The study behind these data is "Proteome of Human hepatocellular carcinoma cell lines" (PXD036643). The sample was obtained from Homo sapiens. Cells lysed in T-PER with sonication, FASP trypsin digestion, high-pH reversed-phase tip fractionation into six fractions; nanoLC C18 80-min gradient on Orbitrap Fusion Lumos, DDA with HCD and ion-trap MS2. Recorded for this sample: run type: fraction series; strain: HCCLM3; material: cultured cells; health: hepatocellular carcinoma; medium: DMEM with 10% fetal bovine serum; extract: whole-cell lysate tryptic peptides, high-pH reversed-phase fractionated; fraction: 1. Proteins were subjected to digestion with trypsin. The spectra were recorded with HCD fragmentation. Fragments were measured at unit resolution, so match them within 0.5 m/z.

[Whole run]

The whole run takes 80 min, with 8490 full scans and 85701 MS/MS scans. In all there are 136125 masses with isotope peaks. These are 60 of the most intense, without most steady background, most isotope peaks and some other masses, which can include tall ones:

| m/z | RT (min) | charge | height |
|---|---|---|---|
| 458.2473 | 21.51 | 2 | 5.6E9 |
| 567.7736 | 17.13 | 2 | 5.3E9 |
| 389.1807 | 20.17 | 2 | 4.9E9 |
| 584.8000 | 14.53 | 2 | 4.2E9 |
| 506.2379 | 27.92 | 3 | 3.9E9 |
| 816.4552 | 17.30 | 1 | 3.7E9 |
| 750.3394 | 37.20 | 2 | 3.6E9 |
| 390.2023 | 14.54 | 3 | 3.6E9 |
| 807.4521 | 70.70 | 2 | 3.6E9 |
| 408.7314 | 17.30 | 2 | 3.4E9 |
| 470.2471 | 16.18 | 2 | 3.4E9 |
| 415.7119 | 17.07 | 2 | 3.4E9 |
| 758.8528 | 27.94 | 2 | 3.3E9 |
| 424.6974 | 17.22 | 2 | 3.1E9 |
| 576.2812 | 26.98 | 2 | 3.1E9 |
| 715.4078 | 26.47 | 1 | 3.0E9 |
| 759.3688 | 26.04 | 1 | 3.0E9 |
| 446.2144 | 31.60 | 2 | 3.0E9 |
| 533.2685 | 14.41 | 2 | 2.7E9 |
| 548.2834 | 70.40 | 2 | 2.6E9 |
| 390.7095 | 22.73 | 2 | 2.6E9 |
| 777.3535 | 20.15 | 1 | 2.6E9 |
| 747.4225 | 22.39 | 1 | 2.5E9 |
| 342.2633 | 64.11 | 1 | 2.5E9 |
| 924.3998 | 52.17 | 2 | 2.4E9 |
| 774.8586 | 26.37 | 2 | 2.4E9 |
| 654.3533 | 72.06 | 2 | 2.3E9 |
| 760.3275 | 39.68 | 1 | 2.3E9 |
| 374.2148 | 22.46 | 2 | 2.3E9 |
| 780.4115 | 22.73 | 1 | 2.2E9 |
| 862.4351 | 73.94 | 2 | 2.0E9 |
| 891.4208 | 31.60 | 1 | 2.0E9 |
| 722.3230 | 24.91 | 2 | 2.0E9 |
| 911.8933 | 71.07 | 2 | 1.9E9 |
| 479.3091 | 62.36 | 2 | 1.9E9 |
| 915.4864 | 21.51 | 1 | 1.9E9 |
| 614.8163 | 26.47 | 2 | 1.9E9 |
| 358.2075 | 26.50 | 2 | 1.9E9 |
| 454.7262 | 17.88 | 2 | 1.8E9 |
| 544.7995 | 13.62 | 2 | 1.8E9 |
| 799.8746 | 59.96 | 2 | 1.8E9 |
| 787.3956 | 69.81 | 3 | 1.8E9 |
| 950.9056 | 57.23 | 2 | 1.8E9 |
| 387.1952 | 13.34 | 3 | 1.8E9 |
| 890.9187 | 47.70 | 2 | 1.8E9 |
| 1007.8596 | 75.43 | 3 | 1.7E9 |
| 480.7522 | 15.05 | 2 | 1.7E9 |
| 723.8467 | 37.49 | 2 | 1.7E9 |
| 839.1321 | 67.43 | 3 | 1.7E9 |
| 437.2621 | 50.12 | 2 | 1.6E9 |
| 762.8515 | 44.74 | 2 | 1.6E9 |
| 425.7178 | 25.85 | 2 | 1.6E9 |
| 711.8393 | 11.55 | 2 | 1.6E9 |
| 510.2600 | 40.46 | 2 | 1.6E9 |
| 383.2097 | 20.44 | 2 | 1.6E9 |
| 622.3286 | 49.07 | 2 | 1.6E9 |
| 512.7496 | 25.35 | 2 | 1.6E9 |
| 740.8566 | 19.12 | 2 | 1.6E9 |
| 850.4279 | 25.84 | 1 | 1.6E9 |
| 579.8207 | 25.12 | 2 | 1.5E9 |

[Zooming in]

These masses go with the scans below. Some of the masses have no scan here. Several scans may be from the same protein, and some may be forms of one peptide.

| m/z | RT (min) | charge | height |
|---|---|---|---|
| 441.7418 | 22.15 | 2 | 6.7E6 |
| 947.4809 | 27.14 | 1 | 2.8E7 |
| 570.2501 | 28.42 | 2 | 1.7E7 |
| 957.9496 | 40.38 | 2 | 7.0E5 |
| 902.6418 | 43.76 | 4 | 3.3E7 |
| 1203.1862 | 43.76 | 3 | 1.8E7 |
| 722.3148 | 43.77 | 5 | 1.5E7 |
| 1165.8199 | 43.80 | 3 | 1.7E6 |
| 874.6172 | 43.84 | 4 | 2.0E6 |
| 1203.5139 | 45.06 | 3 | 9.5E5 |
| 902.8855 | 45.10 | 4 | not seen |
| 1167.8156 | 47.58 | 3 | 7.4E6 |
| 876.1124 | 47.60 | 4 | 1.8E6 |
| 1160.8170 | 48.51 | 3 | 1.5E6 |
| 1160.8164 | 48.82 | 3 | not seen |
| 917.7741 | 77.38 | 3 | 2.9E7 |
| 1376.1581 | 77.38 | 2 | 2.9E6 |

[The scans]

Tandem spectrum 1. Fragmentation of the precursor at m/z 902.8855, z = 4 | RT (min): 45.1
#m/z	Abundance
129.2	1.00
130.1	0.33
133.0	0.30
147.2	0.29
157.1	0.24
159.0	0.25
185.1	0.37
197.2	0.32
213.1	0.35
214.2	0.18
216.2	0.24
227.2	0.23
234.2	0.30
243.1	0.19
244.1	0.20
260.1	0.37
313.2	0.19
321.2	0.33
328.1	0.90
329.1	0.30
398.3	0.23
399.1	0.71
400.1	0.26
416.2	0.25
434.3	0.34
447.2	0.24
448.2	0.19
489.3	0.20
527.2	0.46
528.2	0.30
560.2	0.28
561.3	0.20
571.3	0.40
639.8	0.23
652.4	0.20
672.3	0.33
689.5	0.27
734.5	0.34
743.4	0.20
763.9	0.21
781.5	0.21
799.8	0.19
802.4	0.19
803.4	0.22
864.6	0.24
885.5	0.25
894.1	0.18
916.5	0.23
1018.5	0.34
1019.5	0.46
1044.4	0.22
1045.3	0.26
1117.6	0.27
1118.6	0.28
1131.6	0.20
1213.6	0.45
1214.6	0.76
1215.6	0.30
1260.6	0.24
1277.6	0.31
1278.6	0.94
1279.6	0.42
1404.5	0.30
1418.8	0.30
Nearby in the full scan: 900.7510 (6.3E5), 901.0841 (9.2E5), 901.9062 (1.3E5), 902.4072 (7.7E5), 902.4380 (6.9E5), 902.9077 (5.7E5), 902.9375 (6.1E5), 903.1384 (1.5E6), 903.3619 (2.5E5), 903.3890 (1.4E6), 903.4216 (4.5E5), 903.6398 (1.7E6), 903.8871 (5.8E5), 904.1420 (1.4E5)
Best match: KIALESEGRPEEQMESDN(deam)C(cam)SGGDDDWTHLSSK, probability 0.75; KIALESEGRPEEQMESDNC(cam)SGGDDDWTHLSSK via the M+1 peak, probability 0.05
The 1 Da shift has two readings: isotope or deamidation.
Source protein: Sequestosome-1 (SQSTM1, Q13501), if the peptide is right
Assignments (top candidate): 129.2 = y_1-H2O, 147.2 = y_1, 157.1 = b_3²⁺, 159.0 = immonium W, 234.2 = y_2, 313.2 = b_3, 321.2 = y_3, 398.3 = a_4, 416.2 = y_4-H2O, 434.3 = y_4, 571.3 = y_5, 672.3 = y_6, 734.5 = b_13²⁺, 743.4 = a_7, 799.8 = b_14²⁺, 864.6 = b_15²⁺, 1260.6 = y_11, 1404.5 = y_13

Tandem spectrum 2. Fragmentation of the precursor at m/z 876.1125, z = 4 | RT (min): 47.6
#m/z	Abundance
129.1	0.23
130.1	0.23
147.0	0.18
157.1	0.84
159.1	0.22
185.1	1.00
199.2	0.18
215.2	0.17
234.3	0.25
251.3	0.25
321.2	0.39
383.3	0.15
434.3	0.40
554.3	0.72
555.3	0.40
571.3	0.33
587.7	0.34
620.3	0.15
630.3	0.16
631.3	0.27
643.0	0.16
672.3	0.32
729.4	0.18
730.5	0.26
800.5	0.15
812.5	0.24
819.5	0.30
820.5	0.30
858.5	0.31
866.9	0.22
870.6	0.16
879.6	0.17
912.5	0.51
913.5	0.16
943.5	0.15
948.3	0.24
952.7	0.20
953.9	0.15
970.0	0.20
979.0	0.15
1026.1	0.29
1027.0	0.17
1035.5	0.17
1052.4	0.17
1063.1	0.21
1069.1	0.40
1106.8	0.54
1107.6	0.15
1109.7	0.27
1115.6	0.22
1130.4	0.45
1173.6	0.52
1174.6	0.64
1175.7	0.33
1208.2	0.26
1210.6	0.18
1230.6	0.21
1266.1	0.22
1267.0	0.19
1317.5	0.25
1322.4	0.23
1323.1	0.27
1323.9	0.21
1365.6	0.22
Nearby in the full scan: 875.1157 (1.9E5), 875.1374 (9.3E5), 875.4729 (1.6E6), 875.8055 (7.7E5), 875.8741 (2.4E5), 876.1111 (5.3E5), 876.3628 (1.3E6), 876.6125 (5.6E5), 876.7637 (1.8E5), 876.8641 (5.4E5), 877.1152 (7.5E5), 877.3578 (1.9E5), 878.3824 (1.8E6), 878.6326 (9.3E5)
Best match: IALESEGRPEEQMESDNC(cam)SGGDDDWTHLSSK plus a sodium ion in place of a proton (+21.982 Da), site not determined, probability 0.90
Source protein: Sequestosome-1 (SQSTM1, Q13501)
Assignments: 129.1 = y_1-H2O, 147.0 = y_1, 157.1 = a_2, 159.1 = immonium W, 185.1 = b_2, 234.3 = y_2, 321.2 = y_3, 434.3 = y_4, 554.3 = y_5-NH3 or y_15-H2O³⁺, 571.3 = y_5, 672.3 = y_6, 800.5 = b_14²⁺, 858.5 = y_7, 912.5 = b_16²⁺, 1026.1 = y_27³⁺, 1069.1 = y_28³⁺, 1106.8 = y_29³⁺, 1130.4 = y_30³⁺, 1210.6 = y_21²⁺, 1266.1 = y_22-H2O²⁺, 1317.5 = y_12, 1322.4 = b_24²⁺

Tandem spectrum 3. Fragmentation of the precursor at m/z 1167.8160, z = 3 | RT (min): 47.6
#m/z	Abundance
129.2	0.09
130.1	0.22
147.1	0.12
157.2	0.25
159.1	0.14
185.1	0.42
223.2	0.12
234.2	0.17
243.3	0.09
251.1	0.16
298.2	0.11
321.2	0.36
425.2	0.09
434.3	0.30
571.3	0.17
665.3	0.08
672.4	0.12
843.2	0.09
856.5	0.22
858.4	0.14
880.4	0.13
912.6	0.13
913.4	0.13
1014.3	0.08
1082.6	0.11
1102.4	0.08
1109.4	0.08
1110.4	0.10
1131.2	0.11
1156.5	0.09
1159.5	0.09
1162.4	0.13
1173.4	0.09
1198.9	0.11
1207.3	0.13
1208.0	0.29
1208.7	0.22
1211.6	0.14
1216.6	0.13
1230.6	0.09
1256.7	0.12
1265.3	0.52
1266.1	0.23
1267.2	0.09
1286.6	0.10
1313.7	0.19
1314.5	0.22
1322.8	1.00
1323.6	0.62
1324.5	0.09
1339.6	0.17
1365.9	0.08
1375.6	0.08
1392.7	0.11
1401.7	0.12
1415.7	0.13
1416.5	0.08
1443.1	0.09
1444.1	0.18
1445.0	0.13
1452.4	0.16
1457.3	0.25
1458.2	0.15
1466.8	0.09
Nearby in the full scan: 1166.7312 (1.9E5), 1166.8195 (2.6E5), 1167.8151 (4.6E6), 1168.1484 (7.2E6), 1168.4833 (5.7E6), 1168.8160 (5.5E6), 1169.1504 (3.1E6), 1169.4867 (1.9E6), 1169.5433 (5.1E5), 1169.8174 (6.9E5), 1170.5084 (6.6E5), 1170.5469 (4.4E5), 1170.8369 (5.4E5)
The same neutral mass as scan 2, in a different charge state and at about the same time. A modification may sit on another residue here, which would move the fragments between the two sites. Recurring here: that scan's b_24²⁺, y_1, y_2, y_3, y_4, y_5, y_6 and y_7.
Best match: IALESEGRPEEQMESDNC(cam)SGGDDDWTHLSSK and a sodium ion in place of a proton (+21.982 Da), position not fixed by the fragments, probability 0.90
Source protein: Sequestosome-1 (SQSTM1, Q13501)
Assignments: 129.2 = y_1-H2O, 130.1 = y_1-NH3, 147.1 = y_1, 157.2 = a_2, 159.1 = immonium W, 185.1 = b_2, 234.2 = y_2, 298.2 = b_3, 321.2 = y_3, 434.3 = y_4, 571.3 = y_5, 672.4 = y_6, 856.5 = b_8, 858.4 = y_7, 1082.6 = b_10, 1110.4 = b_20²⁺, 1208.0 = b_22²⁺, 1211.6 = b_11, 1265.3 = b_23²⁺, 1313.7 = b_24-H2O²⁺, 1322.8 = b_24²⁺, 1339.6 = y_12, 1392.7 = y_24-H2O²⁺, 1401.7 = y_24²⁺, 1415.7 = b_25²⁺

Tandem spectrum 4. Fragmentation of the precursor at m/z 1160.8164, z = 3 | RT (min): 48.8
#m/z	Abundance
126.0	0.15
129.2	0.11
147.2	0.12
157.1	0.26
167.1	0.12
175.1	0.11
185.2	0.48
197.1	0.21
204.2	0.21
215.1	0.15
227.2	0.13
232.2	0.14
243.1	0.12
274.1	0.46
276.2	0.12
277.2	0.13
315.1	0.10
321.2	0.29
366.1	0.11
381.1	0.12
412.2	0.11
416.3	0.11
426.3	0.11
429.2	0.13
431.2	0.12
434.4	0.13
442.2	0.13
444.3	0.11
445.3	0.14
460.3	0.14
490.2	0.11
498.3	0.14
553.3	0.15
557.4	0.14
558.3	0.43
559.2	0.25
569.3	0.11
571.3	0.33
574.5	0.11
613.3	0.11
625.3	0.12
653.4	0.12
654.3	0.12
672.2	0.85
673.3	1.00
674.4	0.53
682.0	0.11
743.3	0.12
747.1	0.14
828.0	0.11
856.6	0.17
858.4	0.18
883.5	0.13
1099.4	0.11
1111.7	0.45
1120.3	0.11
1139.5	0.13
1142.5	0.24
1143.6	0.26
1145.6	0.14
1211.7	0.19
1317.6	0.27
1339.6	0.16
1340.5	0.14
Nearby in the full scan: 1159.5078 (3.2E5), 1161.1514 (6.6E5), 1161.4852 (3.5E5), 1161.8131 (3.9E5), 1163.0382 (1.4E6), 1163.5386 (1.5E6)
Relative to scan 2, the neutral mass is about 20.99 Da lighter. Shared peaks include scan 2's b_2, y_1, y_3, y_5, y_6, y_7 and y_12.
Best match: IALESEGRPEEQMESDN(deam)C(cam)SGGDDDWTHLSSK, probability 0.65; IALESEGRPEEQ(deam)MESDNC(cam)SGGDDDWTHLSSK, probability 0.10
The site of the modification is ambiguous.
Source protein: Sequestosome-1 (SQSTM1, Q13501), if the peptide is right
Assignments (top candidate): 147.2 = y_1, 157.1 = a_2, 167.1 = b_2-H2O, 185.2 = b_2, 321.2 = y_3, 416.3 = y_4-H2O, 553.3 = y_5-H2O, 571.3 = y_5, 625.3 = b_6-H2O, 654.3 = y_6-H2O, 672.2 = y_6, 856.6 = b_8, 858.4 = y_7, 1139.5 = b_21²⁺, 1211.7 = b_11, 1317.6 = y_12, 1339.6 = b_12, 1340.5 = b_12+i

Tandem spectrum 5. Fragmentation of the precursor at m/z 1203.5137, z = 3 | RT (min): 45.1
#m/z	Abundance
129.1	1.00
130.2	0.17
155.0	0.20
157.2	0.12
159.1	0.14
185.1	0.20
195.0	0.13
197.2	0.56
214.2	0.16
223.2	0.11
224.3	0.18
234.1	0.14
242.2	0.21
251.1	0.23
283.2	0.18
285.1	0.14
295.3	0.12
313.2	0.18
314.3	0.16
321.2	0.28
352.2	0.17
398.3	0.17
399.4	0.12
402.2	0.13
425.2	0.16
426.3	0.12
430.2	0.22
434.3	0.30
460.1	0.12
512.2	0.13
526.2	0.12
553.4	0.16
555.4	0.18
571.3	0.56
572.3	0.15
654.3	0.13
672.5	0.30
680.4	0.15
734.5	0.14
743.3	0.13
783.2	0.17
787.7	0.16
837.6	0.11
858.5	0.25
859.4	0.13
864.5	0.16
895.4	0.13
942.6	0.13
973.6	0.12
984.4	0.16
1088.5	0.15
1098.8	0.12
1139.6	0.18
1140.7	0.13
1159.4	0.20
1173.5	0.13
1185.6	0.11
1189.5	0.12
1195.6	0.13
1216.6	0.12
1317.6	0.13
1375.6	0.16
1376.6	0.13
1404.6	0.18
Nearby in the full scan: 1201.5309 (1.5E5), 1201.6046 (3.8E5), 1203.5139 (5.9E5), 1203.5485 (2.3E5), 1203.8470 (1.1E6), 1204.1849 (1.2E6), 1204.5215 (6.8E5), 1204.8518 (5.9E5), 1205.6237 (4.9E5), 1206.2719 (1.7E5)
Relative to scan 3, the neutral mass is about 107.09 Da heavier. The peaks in common include that scan's y_2, y_3, y_4, y_5, y_6 and y_7.
Best match: KIALESEGRPEEQMESDN(deam)C(cam)SGGDDDWTHLSSK, probability 0.85; KIALESEGRPEEQMESDNC(cam)SGGDDDWTHLSSK via the M+1 peak, probability 0.05
Source protein: Sequestosome-1 (SQSTM1, Q13501)
Assignments (top candidate): 129.1 = y_1-H2O, 157.2 = b_3²⁺, 159.1 = immonium W, 214.2 = a_2, 224.3 = b_2-H2O, 234.1 = y_2, 242.2 = b_2, 295.3 = b_3-H2O, 313.2 = b_3, 321.2 = y_3, 398.3 = a_4, 434.3 = y_4, 553.4 = y_5-H2O, 555.4 = b_5, 571.3 = y_5, 572.3 = y_5+i, 672.5 = y_6, 734.5 = b_13²⁺, 858.5 = y_7, 859.4 = y_7+i, 864.5 = b_15²⁺, 973.6 = y_8, 1088.5 = y_9, 1185.6 = y_10-H2O, 1317.6 = y_12, 1404.6 = y_13

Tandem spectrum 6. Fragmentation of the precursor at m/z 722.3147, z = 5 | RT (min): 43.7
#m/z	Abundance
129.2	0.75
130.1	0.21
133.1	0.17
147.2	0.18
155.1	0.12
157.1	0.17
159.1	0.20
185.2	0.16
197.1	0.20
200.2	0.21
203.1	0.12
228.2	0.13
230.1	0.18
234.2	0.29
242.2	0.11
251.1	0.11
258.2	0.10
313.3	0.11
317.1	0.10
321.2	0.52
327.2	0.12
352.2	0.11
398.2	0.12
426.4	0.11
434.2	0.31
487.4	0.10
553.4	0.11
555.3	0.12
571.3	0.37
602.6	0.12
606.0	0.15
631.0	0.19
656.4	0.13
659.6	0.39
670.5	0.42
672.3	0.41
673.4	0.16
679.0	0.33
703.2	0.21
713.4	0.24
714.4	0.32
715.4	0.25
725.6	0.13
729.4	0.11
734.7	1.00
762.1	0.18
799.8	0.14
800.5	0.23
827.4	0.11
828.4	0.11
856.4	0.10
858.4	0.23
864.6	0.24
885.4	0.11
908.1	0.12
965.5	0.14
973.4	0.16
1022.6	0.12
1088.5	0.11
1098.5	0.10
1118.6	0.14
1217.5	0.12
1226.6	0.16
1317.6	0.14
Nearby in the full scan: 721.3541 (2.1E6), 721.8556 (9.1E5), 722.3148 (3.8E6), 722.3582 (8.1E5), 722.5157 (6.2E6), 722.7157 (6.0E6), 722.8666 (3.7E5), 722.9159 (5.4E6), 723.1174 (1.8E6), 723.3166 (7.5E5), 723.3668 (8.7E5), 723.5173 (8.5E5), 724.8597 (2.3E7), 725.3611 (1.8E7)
Against scan 5, this peptide measures about 0.98 Da lighter. Shared peaks include scan 5's y_3, y_4, y_5, y_6, y_7, y_8, y_9 and y_12.
Best match: KIALESEGRPEEQMESDNC(cam)SGGDDDWTHLSSK, probability 0.99
Source protein: Sequestosome-1 (SQSTM1, Q13501)
Assignments: 129.2 = y_1-H2O, 147.2 = y_1, 157.1 = b_3²⁺, 159.1 = immonium W, 234.2 = y_2, 242.2 = b_2, 313.3 = b_3, 321.2 = y_3, 426.4 = b_4, 434.2 = y_4, 487.4 = y_8²⁺, 555.3 = b_5, 571.3 = y_5, 606.0 = b_11²⁺ or b_16³⁺, 659.6 = y_12²⁺, 670.5 = b_12²⁺, 672.3 = y_6, 673.4 = y_6+i, 714.4 = y_19³⁺, 734.7 = b_13²⁺, 799.8 = b_14²⁺, 828.4 = b_8, 858.4 = y_7, 864.6 = b_15²⁺, 908.1 = b_16²⁺, 965.5 = b_17²⁺, 973.4 = y_8, 1022.6 = b_18²⁺, 1088.5 = y_9, 1317.6 = y_12

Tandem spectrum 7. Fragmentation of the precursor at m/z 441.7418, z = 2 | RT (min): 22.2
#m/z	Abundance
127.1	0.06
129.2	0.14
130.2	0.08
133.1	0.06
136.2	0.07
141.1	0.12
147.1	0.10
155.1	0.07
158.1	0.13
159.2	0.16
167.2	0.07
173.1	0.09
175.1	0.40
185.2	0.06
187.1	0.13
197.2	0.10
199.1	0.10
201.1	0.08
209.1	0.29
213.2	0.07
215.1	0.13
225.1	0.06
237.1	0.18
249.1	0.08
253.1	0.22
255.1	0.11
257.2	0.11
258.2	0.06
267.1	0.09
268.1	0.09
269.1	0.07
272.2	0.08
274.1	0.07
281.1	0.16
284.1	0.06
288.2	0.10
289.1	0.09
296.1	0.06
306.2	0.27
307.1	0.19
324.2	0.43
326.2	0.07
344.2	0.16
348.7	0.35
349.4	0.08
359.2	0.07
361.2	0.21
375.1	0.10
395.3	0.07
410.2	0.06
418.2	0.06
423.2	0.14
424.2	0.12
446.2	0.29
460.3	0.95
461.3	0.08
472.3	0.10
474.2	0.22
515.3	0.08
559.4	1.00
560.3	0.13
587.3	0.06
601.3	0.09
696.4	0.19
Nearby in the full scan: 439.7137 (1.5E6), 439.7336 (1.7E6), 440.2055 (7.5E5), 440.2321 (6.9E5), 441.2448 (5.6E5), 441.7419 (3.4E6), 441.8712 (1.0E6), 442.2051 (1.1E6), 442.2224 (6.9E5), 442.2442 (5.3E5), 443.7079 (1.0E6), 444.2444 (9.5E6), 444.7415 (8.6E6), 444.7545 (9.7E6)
Best match: VSHIPSSR, probability 0.95
Source protein: Protein Jade-1 (JADE1, Q6IE81)
Assignments: 158.1 = y_1-NH3, 159.2 = a_2, 175.1 = y_1, 187.1 = b_2, 296.1 = a_3, 306.2 = b_3-H2O, 324.2 = b_3, 348.7 = y_6²⁺, 446.2 = y_4, 559.4 = y_5, 560.3 = y_5+i, 696.4 = y_6

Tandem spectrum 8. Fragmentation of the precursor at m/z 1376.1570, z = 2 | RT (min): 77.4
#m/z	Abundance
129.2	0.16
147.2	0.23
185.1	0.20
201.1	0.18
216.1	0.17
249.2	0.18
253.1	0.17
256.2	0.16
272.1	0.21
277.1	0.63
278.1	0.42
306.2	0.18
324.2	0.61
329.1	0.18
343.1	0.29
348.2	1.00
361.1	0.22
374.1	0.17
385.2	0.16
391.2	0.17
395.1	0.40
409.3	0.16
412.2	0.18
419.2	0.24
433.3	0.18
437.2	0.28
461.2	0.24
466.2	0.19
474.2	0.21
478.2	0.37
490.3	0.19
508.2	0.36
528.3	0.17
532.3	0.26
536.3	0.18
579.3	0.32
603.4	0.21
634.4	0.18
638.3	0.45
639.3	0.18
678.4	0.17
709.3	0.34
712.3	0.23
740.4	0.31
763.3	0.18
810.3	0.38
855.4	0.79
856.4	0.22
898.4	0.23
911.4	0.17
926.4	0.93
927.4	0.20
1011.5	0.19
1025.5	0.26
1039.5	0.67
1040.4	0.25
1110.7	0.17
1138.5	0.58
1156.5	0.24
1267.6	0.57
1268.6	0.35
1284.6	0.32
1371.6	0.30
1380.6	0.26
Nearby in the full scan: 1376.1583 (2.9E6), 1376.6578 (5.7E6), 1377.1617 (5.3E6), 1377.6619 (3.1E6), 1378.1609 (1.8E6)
Best match: FEALAAHDALVELSGAMNTTAC(cam)SLMK, probability 0.99
Source protein: Fumarate hydratase, mitochondrial (FH, P07954)
Assignments: 147.2 = y_1, 249.2 = a_2, 277.1 = b_2, 348.2 = b_3, 391.2 = y_3, 433.3 = a_4, 461.2 = b_4, 478.2 = y_4, 532.3 = b_5, 603.4 = b_6, 638.3 = y_5, 639.3 = y_5+i, 709.3 = y_6, 712.3 = a_7, 740.4 = b_7, 810.3 = y_7, 855.4 = b_8, 856.4 = b_8+i, 898.4 = a_9, 911.4 = y_8, 926.4 = b_9, 927.4 = b_9+i, 1011.5 = a_10, 1025.5 = y_9, 1039.5 = b_10, 1040.4 = b_10+i, 1110.7 = y_21²⁺, 1138.5 = b_11, 1156.5 = y_10, 1267.6 = b_12, 1268.6 = b_12+i, 1284.6 = y_12, 1371.6 = y_13, 1380.6 = b_13

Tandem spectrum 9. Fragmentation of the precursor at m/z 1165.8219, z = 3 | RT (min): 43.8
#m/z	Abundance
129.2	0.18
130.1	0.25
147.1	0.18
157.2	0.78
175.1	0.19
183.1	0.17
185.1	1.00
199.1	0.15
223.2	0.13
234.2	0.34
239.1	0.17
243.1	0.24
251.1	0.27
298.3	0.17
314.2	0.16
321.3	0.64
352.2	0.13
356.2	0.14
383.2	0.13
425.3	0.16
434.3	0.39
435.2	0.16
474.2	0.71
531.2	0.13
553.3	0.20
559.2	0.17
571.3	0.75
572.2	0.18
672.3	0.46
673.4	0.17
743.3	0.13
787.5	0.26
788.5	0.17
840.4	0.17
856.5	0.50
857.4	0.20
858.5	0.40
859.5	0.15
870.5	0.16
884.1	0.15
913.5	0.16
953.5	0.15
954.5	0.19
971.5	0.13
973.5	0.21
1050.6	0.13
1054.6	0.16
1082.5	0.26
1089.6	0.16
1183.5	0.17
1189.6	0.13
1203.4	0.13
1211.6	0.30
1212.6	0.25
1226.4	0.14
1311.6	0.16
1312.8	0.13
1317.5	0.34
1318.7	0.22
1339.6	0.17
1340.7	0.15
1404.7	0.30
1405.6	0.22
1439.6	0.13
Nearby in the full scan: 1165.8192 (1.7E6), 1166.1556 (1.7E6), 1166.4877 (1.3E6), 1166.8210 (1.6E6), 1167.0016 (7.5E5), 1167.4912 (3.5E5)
Relative to scan 2, the neutral mass is about 5.98 Da lighter. Shared peaks include that scan's y_1, y_2, y_3, y_4, y_5, y_6, y_7 and y_12.
Best match: IALESEGRPEEQM(ox)ESDNC(cam)SGGDDDWTHLSSK, probability 0.99
Source protein: Sequestosome-1 (SQSTM1, Q13501)
Assignments: 129.2 = y_1-H2O, 130.1 = y_1-NH3, 147.1 = y_1, 157.2 = a_2, 185.1 = b_2, 234.2 = y_2, 298.3 = b_3, 321.3 = y_3, 434.3 = y_4, 553.3 = y_5-H2O, 571.3 = y_5, 572.2 = y_5+i, 672.3 = y_6, 673.4 = y_6+i, 856.5 = b_8, 857.4 = b_8+i, 858.5 = y_7, 859.5 = y_7+i, 953.5 = b_9, 973.5 = y_8, 1082.5 = b_10, 1203.4 = y_10, 1211.6 = b_11, 1212.6 = b_11+i, 1317.5 = y_12, 1318.7 = y_12+i, 1339.6 = b_12, 1340.7 = b_12+i, 1404.7 = y_13, 1405.6 = y_13+i

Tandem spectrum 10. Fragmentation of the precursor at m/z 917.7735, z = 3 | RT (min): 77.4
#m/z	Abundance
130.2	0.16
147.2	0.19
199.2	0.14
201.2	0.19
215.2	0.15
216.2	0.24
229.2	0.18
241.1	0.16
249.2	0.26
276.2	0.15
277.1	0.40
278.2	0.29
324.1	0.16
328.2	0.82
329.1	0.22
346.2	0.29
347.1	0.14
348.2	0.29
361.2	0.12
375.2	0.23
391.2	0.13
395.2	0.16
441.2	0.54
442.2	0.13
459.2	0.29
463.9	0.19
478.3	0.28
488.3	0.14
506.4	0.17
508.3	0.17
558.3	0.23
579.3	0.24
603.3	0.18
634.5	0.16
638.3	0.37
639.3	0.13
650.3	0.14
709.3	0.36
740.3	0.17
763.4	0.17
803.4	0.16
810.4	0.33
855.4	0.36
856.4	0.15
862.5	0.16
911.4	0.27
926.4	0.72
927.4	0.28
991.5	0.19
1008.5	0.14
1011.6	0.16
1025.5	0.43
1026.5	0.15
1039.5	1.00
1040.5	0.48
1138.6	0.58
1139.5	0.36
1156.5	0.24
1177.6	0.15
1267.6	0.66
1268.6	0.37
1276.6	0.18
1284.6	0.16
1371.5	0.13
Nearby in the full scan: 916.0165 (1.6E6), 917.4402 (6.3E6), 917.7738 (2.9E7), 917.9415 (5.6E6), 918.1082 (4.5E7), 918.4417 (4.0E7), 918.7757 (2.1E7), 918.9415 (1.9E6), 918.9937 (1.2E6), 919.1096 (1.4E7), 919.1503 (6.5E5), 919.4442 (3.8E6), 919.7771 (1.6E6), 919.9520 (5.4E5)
The same neutral mass as scan 8, at another charge and at about the same time. Shared peaks include scan 8's y_5, y_6, y_7, y_8, y_9, y_10, y_12 and y_13.
Best match: FEALAAHDALVELSGAMNTTAC(cam)SLMK, probability 0.99
Source protein: Fumarate hydratase, mitochondrial (FH, P07954)
Assignments: 147.2 = y_1, 249.2 = a_2, 277.1 = b_2, 278.2 = y_2, 348.2 = b_3, 391.2 = y_3, 463.9 = b_9²⁺, 478.3 = y_4, 603.3 = b_6, 634.5 = b_12²⁺, 638.3 = y_5, 639.3 = y_5+i, 709.3 = y_6, 740.3 = b_7, 763.4 = b_15²⁺, 810.4 = y_7, 855.4 = b_8, 856.4 = b_8+i, 911.4 = y_8, 926.4 = b_9, 927.4 = b_9+i, 1008.5 = y_9-NH3, 1011.6 = a_10, 1025.5 = y_9, 1026.5 = y_9+i, 1039.5 = b_10, 1040.5 = b_10+i, 1138.6 = b_11, 1139.5 = b_11+i, 1156.5 = y_10, 1267.6 = b_12, 1268.6 = b_12+i, 1284.6 = y_12, 1371.5 = y_13

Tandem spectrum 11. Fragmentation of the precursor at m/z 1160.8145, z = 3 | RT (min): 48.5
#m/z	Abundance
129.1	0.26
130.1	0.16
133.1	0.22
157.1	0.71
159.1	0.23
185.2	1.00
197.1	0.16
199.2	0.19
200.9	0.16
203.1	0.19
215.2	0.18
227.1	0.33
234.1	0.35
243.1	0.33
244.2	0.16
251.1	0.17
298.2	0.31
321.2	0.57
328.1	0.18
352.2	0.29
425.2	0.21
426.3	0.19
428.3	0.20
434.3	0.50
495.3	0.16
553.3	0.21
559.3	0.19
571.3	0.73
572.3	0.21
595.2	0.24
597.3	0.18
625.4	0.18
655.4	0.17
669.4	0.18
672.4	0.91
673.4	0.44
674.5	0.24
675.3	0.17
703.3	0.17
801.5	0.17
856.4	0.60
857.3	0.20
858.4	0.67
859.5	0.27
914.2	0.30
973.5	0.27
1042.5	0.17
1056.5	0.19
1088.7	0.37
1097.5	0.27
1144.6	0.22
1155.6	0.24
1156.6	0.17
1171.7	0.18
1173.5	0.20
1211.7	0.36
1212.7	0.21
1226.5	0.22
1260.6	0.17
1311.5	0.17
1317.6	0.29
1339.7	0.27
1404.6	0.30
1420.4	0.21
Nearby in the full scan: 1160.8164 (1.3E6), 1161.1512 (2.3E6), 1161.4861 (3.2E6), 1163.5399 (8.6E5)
Compared with scan 5, the neutral mass is about 128.10 Da lighter. The peaks in common include scan 5's y_3, y_4, y_5, y_6, y_7, y_8, y_12 and y_13. Moved by the same mass: that scan's b_3 to 185.2 (b_2 here).
Best match: IALESEGRPEEQMESDN(deam)C(cam)SGGDDDWTHLSSK, probability 0.80
Source protein: Sequestosome-1 (SQSTM1, Q13501), if the peptide is right
Assignments: 129.1 = y_1-H2O, 157.1 = a_2, 159.1 = immonium W, 185.2 = b_2, 234.1 = y_2, 298.2 = b_3, 321.2 = y_3, 434.3 = y_4, 553.3 = y_5-H2O, 571.3 = y_5, 572.3 = y_5+i, 625.4 = b_6-H2O, 655.4 = y_6-NH3, 672.4 = y_6, 673.4 = y_6+i, 856.4 = b_8, 857.3 = b_8+i, 858.4 = y_7, 859.5 = y_7+i, 973.5 = y_8, 1211.7 = b_11, 1212.7 = b_11+i, 1260.6 = y_11, 1317.6 = y_12, 1339.7 = b_12, 1404.6 = y_13

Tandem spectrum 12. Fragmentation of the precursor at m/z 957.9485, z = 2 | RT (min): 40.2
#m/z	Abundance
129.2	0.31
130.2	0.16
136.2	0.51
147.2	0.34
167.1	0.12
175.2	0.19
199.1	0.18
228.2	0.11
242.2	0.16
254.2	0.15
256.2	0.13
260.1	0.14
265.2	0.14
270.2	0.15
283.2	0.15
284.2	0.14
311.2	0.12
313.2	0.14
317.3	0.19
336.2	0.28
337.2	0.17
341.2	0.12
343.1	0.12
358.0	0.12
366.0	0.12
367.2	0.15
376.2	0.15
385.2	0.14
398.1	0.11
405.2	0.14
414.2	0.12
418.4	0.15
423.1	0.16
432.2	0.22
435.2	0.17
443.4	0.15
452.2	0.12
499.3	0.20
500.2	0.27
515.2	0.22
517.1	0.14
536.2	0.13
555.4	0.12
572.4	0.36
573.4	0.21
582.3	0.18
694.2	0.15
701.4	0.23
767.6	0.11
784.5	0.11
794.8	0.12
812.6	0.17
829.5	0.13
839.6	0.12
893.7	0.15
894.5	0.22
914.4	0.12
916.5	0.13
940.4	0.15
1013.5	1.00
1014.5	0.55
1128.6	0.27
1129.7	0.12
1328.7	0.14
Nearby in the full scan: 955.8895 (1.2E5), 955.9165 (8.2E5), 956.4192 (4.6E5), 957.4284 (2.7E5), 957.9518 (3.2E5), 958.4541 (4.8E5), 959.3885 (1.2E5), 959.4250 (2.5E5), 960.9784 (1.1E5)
Best match: ESEGPSSLDPSQEGPTGLK, probability 0.99
Source protein: Sequestosome-1 (SQSTM1, Q13501)
Assignments: 129.2 = y_1-H2O, 147.2 = y_1, 199.1 = b_2-H2O, 242.2 = y_2-H2O, 260.1 = y_2, 317.3 = y_3, 385.2 = b_4-H2O, 418.4 = y_4, 500.2 = b_5, 515.2 = y_5, 572.4 = y_6, 701.4 = y_7, 829.5 = y_8, 893.7 = y_18²⁺, 916.5 = y_9, 1013.5 = y_10, 1014.5 = y_10+i, 1128.6 = y_11, 1129.7 = y_11+i, 1328.7 = y_13

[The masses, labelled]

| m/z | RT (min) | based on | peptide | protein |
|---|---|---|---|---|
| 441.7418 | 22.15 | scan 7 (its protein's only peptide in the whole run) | VSHIPSSR | JADE1 (rests on one peptide) |
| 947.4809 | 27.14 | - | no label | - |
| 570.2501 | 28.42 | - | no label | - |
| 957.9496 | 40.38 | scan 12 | ESEGPSSLDPSQEGPTGLK | SQSTM1 |
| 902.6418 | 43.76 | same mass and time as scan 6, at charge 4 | KIALESEGRPEEQMESDNC(cam)SGGDDDWTHLSSK | SQSTM1 |
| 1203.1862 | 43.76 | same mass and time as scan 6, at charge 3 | KIALESEGRPEEQMESDNC(cam)SGGDDDWTHLSSK | SQSTM1 |
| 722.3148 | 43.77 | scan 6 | KIALESEGRPEEQMESDNC(cam)SGGDDDWTHLSSK | SQSTM1 |
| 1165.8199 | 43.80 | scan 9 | IALESEGRPEEQM(ox)ESDNC(cam)SGGDDDWTHLSSK | SQSTM1 |
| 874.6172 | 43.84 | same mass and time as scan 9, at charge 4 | IALESEGRPEEQM(ox)ESDNC(cam)SGGDDDWTHLSSK | SQSTM1 |
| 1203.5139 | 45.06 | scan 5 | KIALESEGRPEEQMESDN(deam)C(cam)SGGDDDWTHLSSK (modification uncertain) | SQSTM1 |
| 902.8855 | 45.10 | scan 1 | KIALESEGRPEEQMESDN(deam)C(cam)SGGDDDWTHLSSK (uncertain) | SQSTM1, if the peptide is right |
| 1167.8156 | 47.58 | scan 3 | IALESEGRPEEQMESDNC(cam)SGGDDDWTHLSSK and a sodium ion in place of a proton (+21.982 Da), position not fixed by the fragments | SQSTM1 |
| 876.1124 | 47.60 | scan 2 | IALESEGRPEEQMESDNC(cam)SGGDDDWTHLSSK + a sodium ion in place of a proton (+21.982 Da) (site open) | SQSTM1 |
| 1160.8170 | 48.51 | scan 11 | IALESEGRPEEQMESDN(deam)C(cam)SGGDDDWTHLSSK (uncertain) | SQSTM1, if the peptide is right |
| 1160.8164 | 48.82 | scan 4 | IALESEGRPEEQMESDN(deam)C(cam)SGGDDDWTHLSSK (uncertain) | SQSTM1, if the peptide is right |
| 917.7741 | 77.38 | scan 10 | FEALAAHDALVELSGAMNTTAC(cam)SLMK | FH |
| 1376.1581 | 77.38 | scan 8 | FEALAAHDALVELSGAMNTTAC(cam)SLMK | FH |

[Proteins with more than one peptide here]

- Scans 2, 3, 5, 6, 9 and 12: 3 peptides of Sequestosome-1 (SQSTM1, Q13501). These scans cover residues 313-344 and 360-378 of its 440 residues. Scans 1, 4 and 11 may belong here too.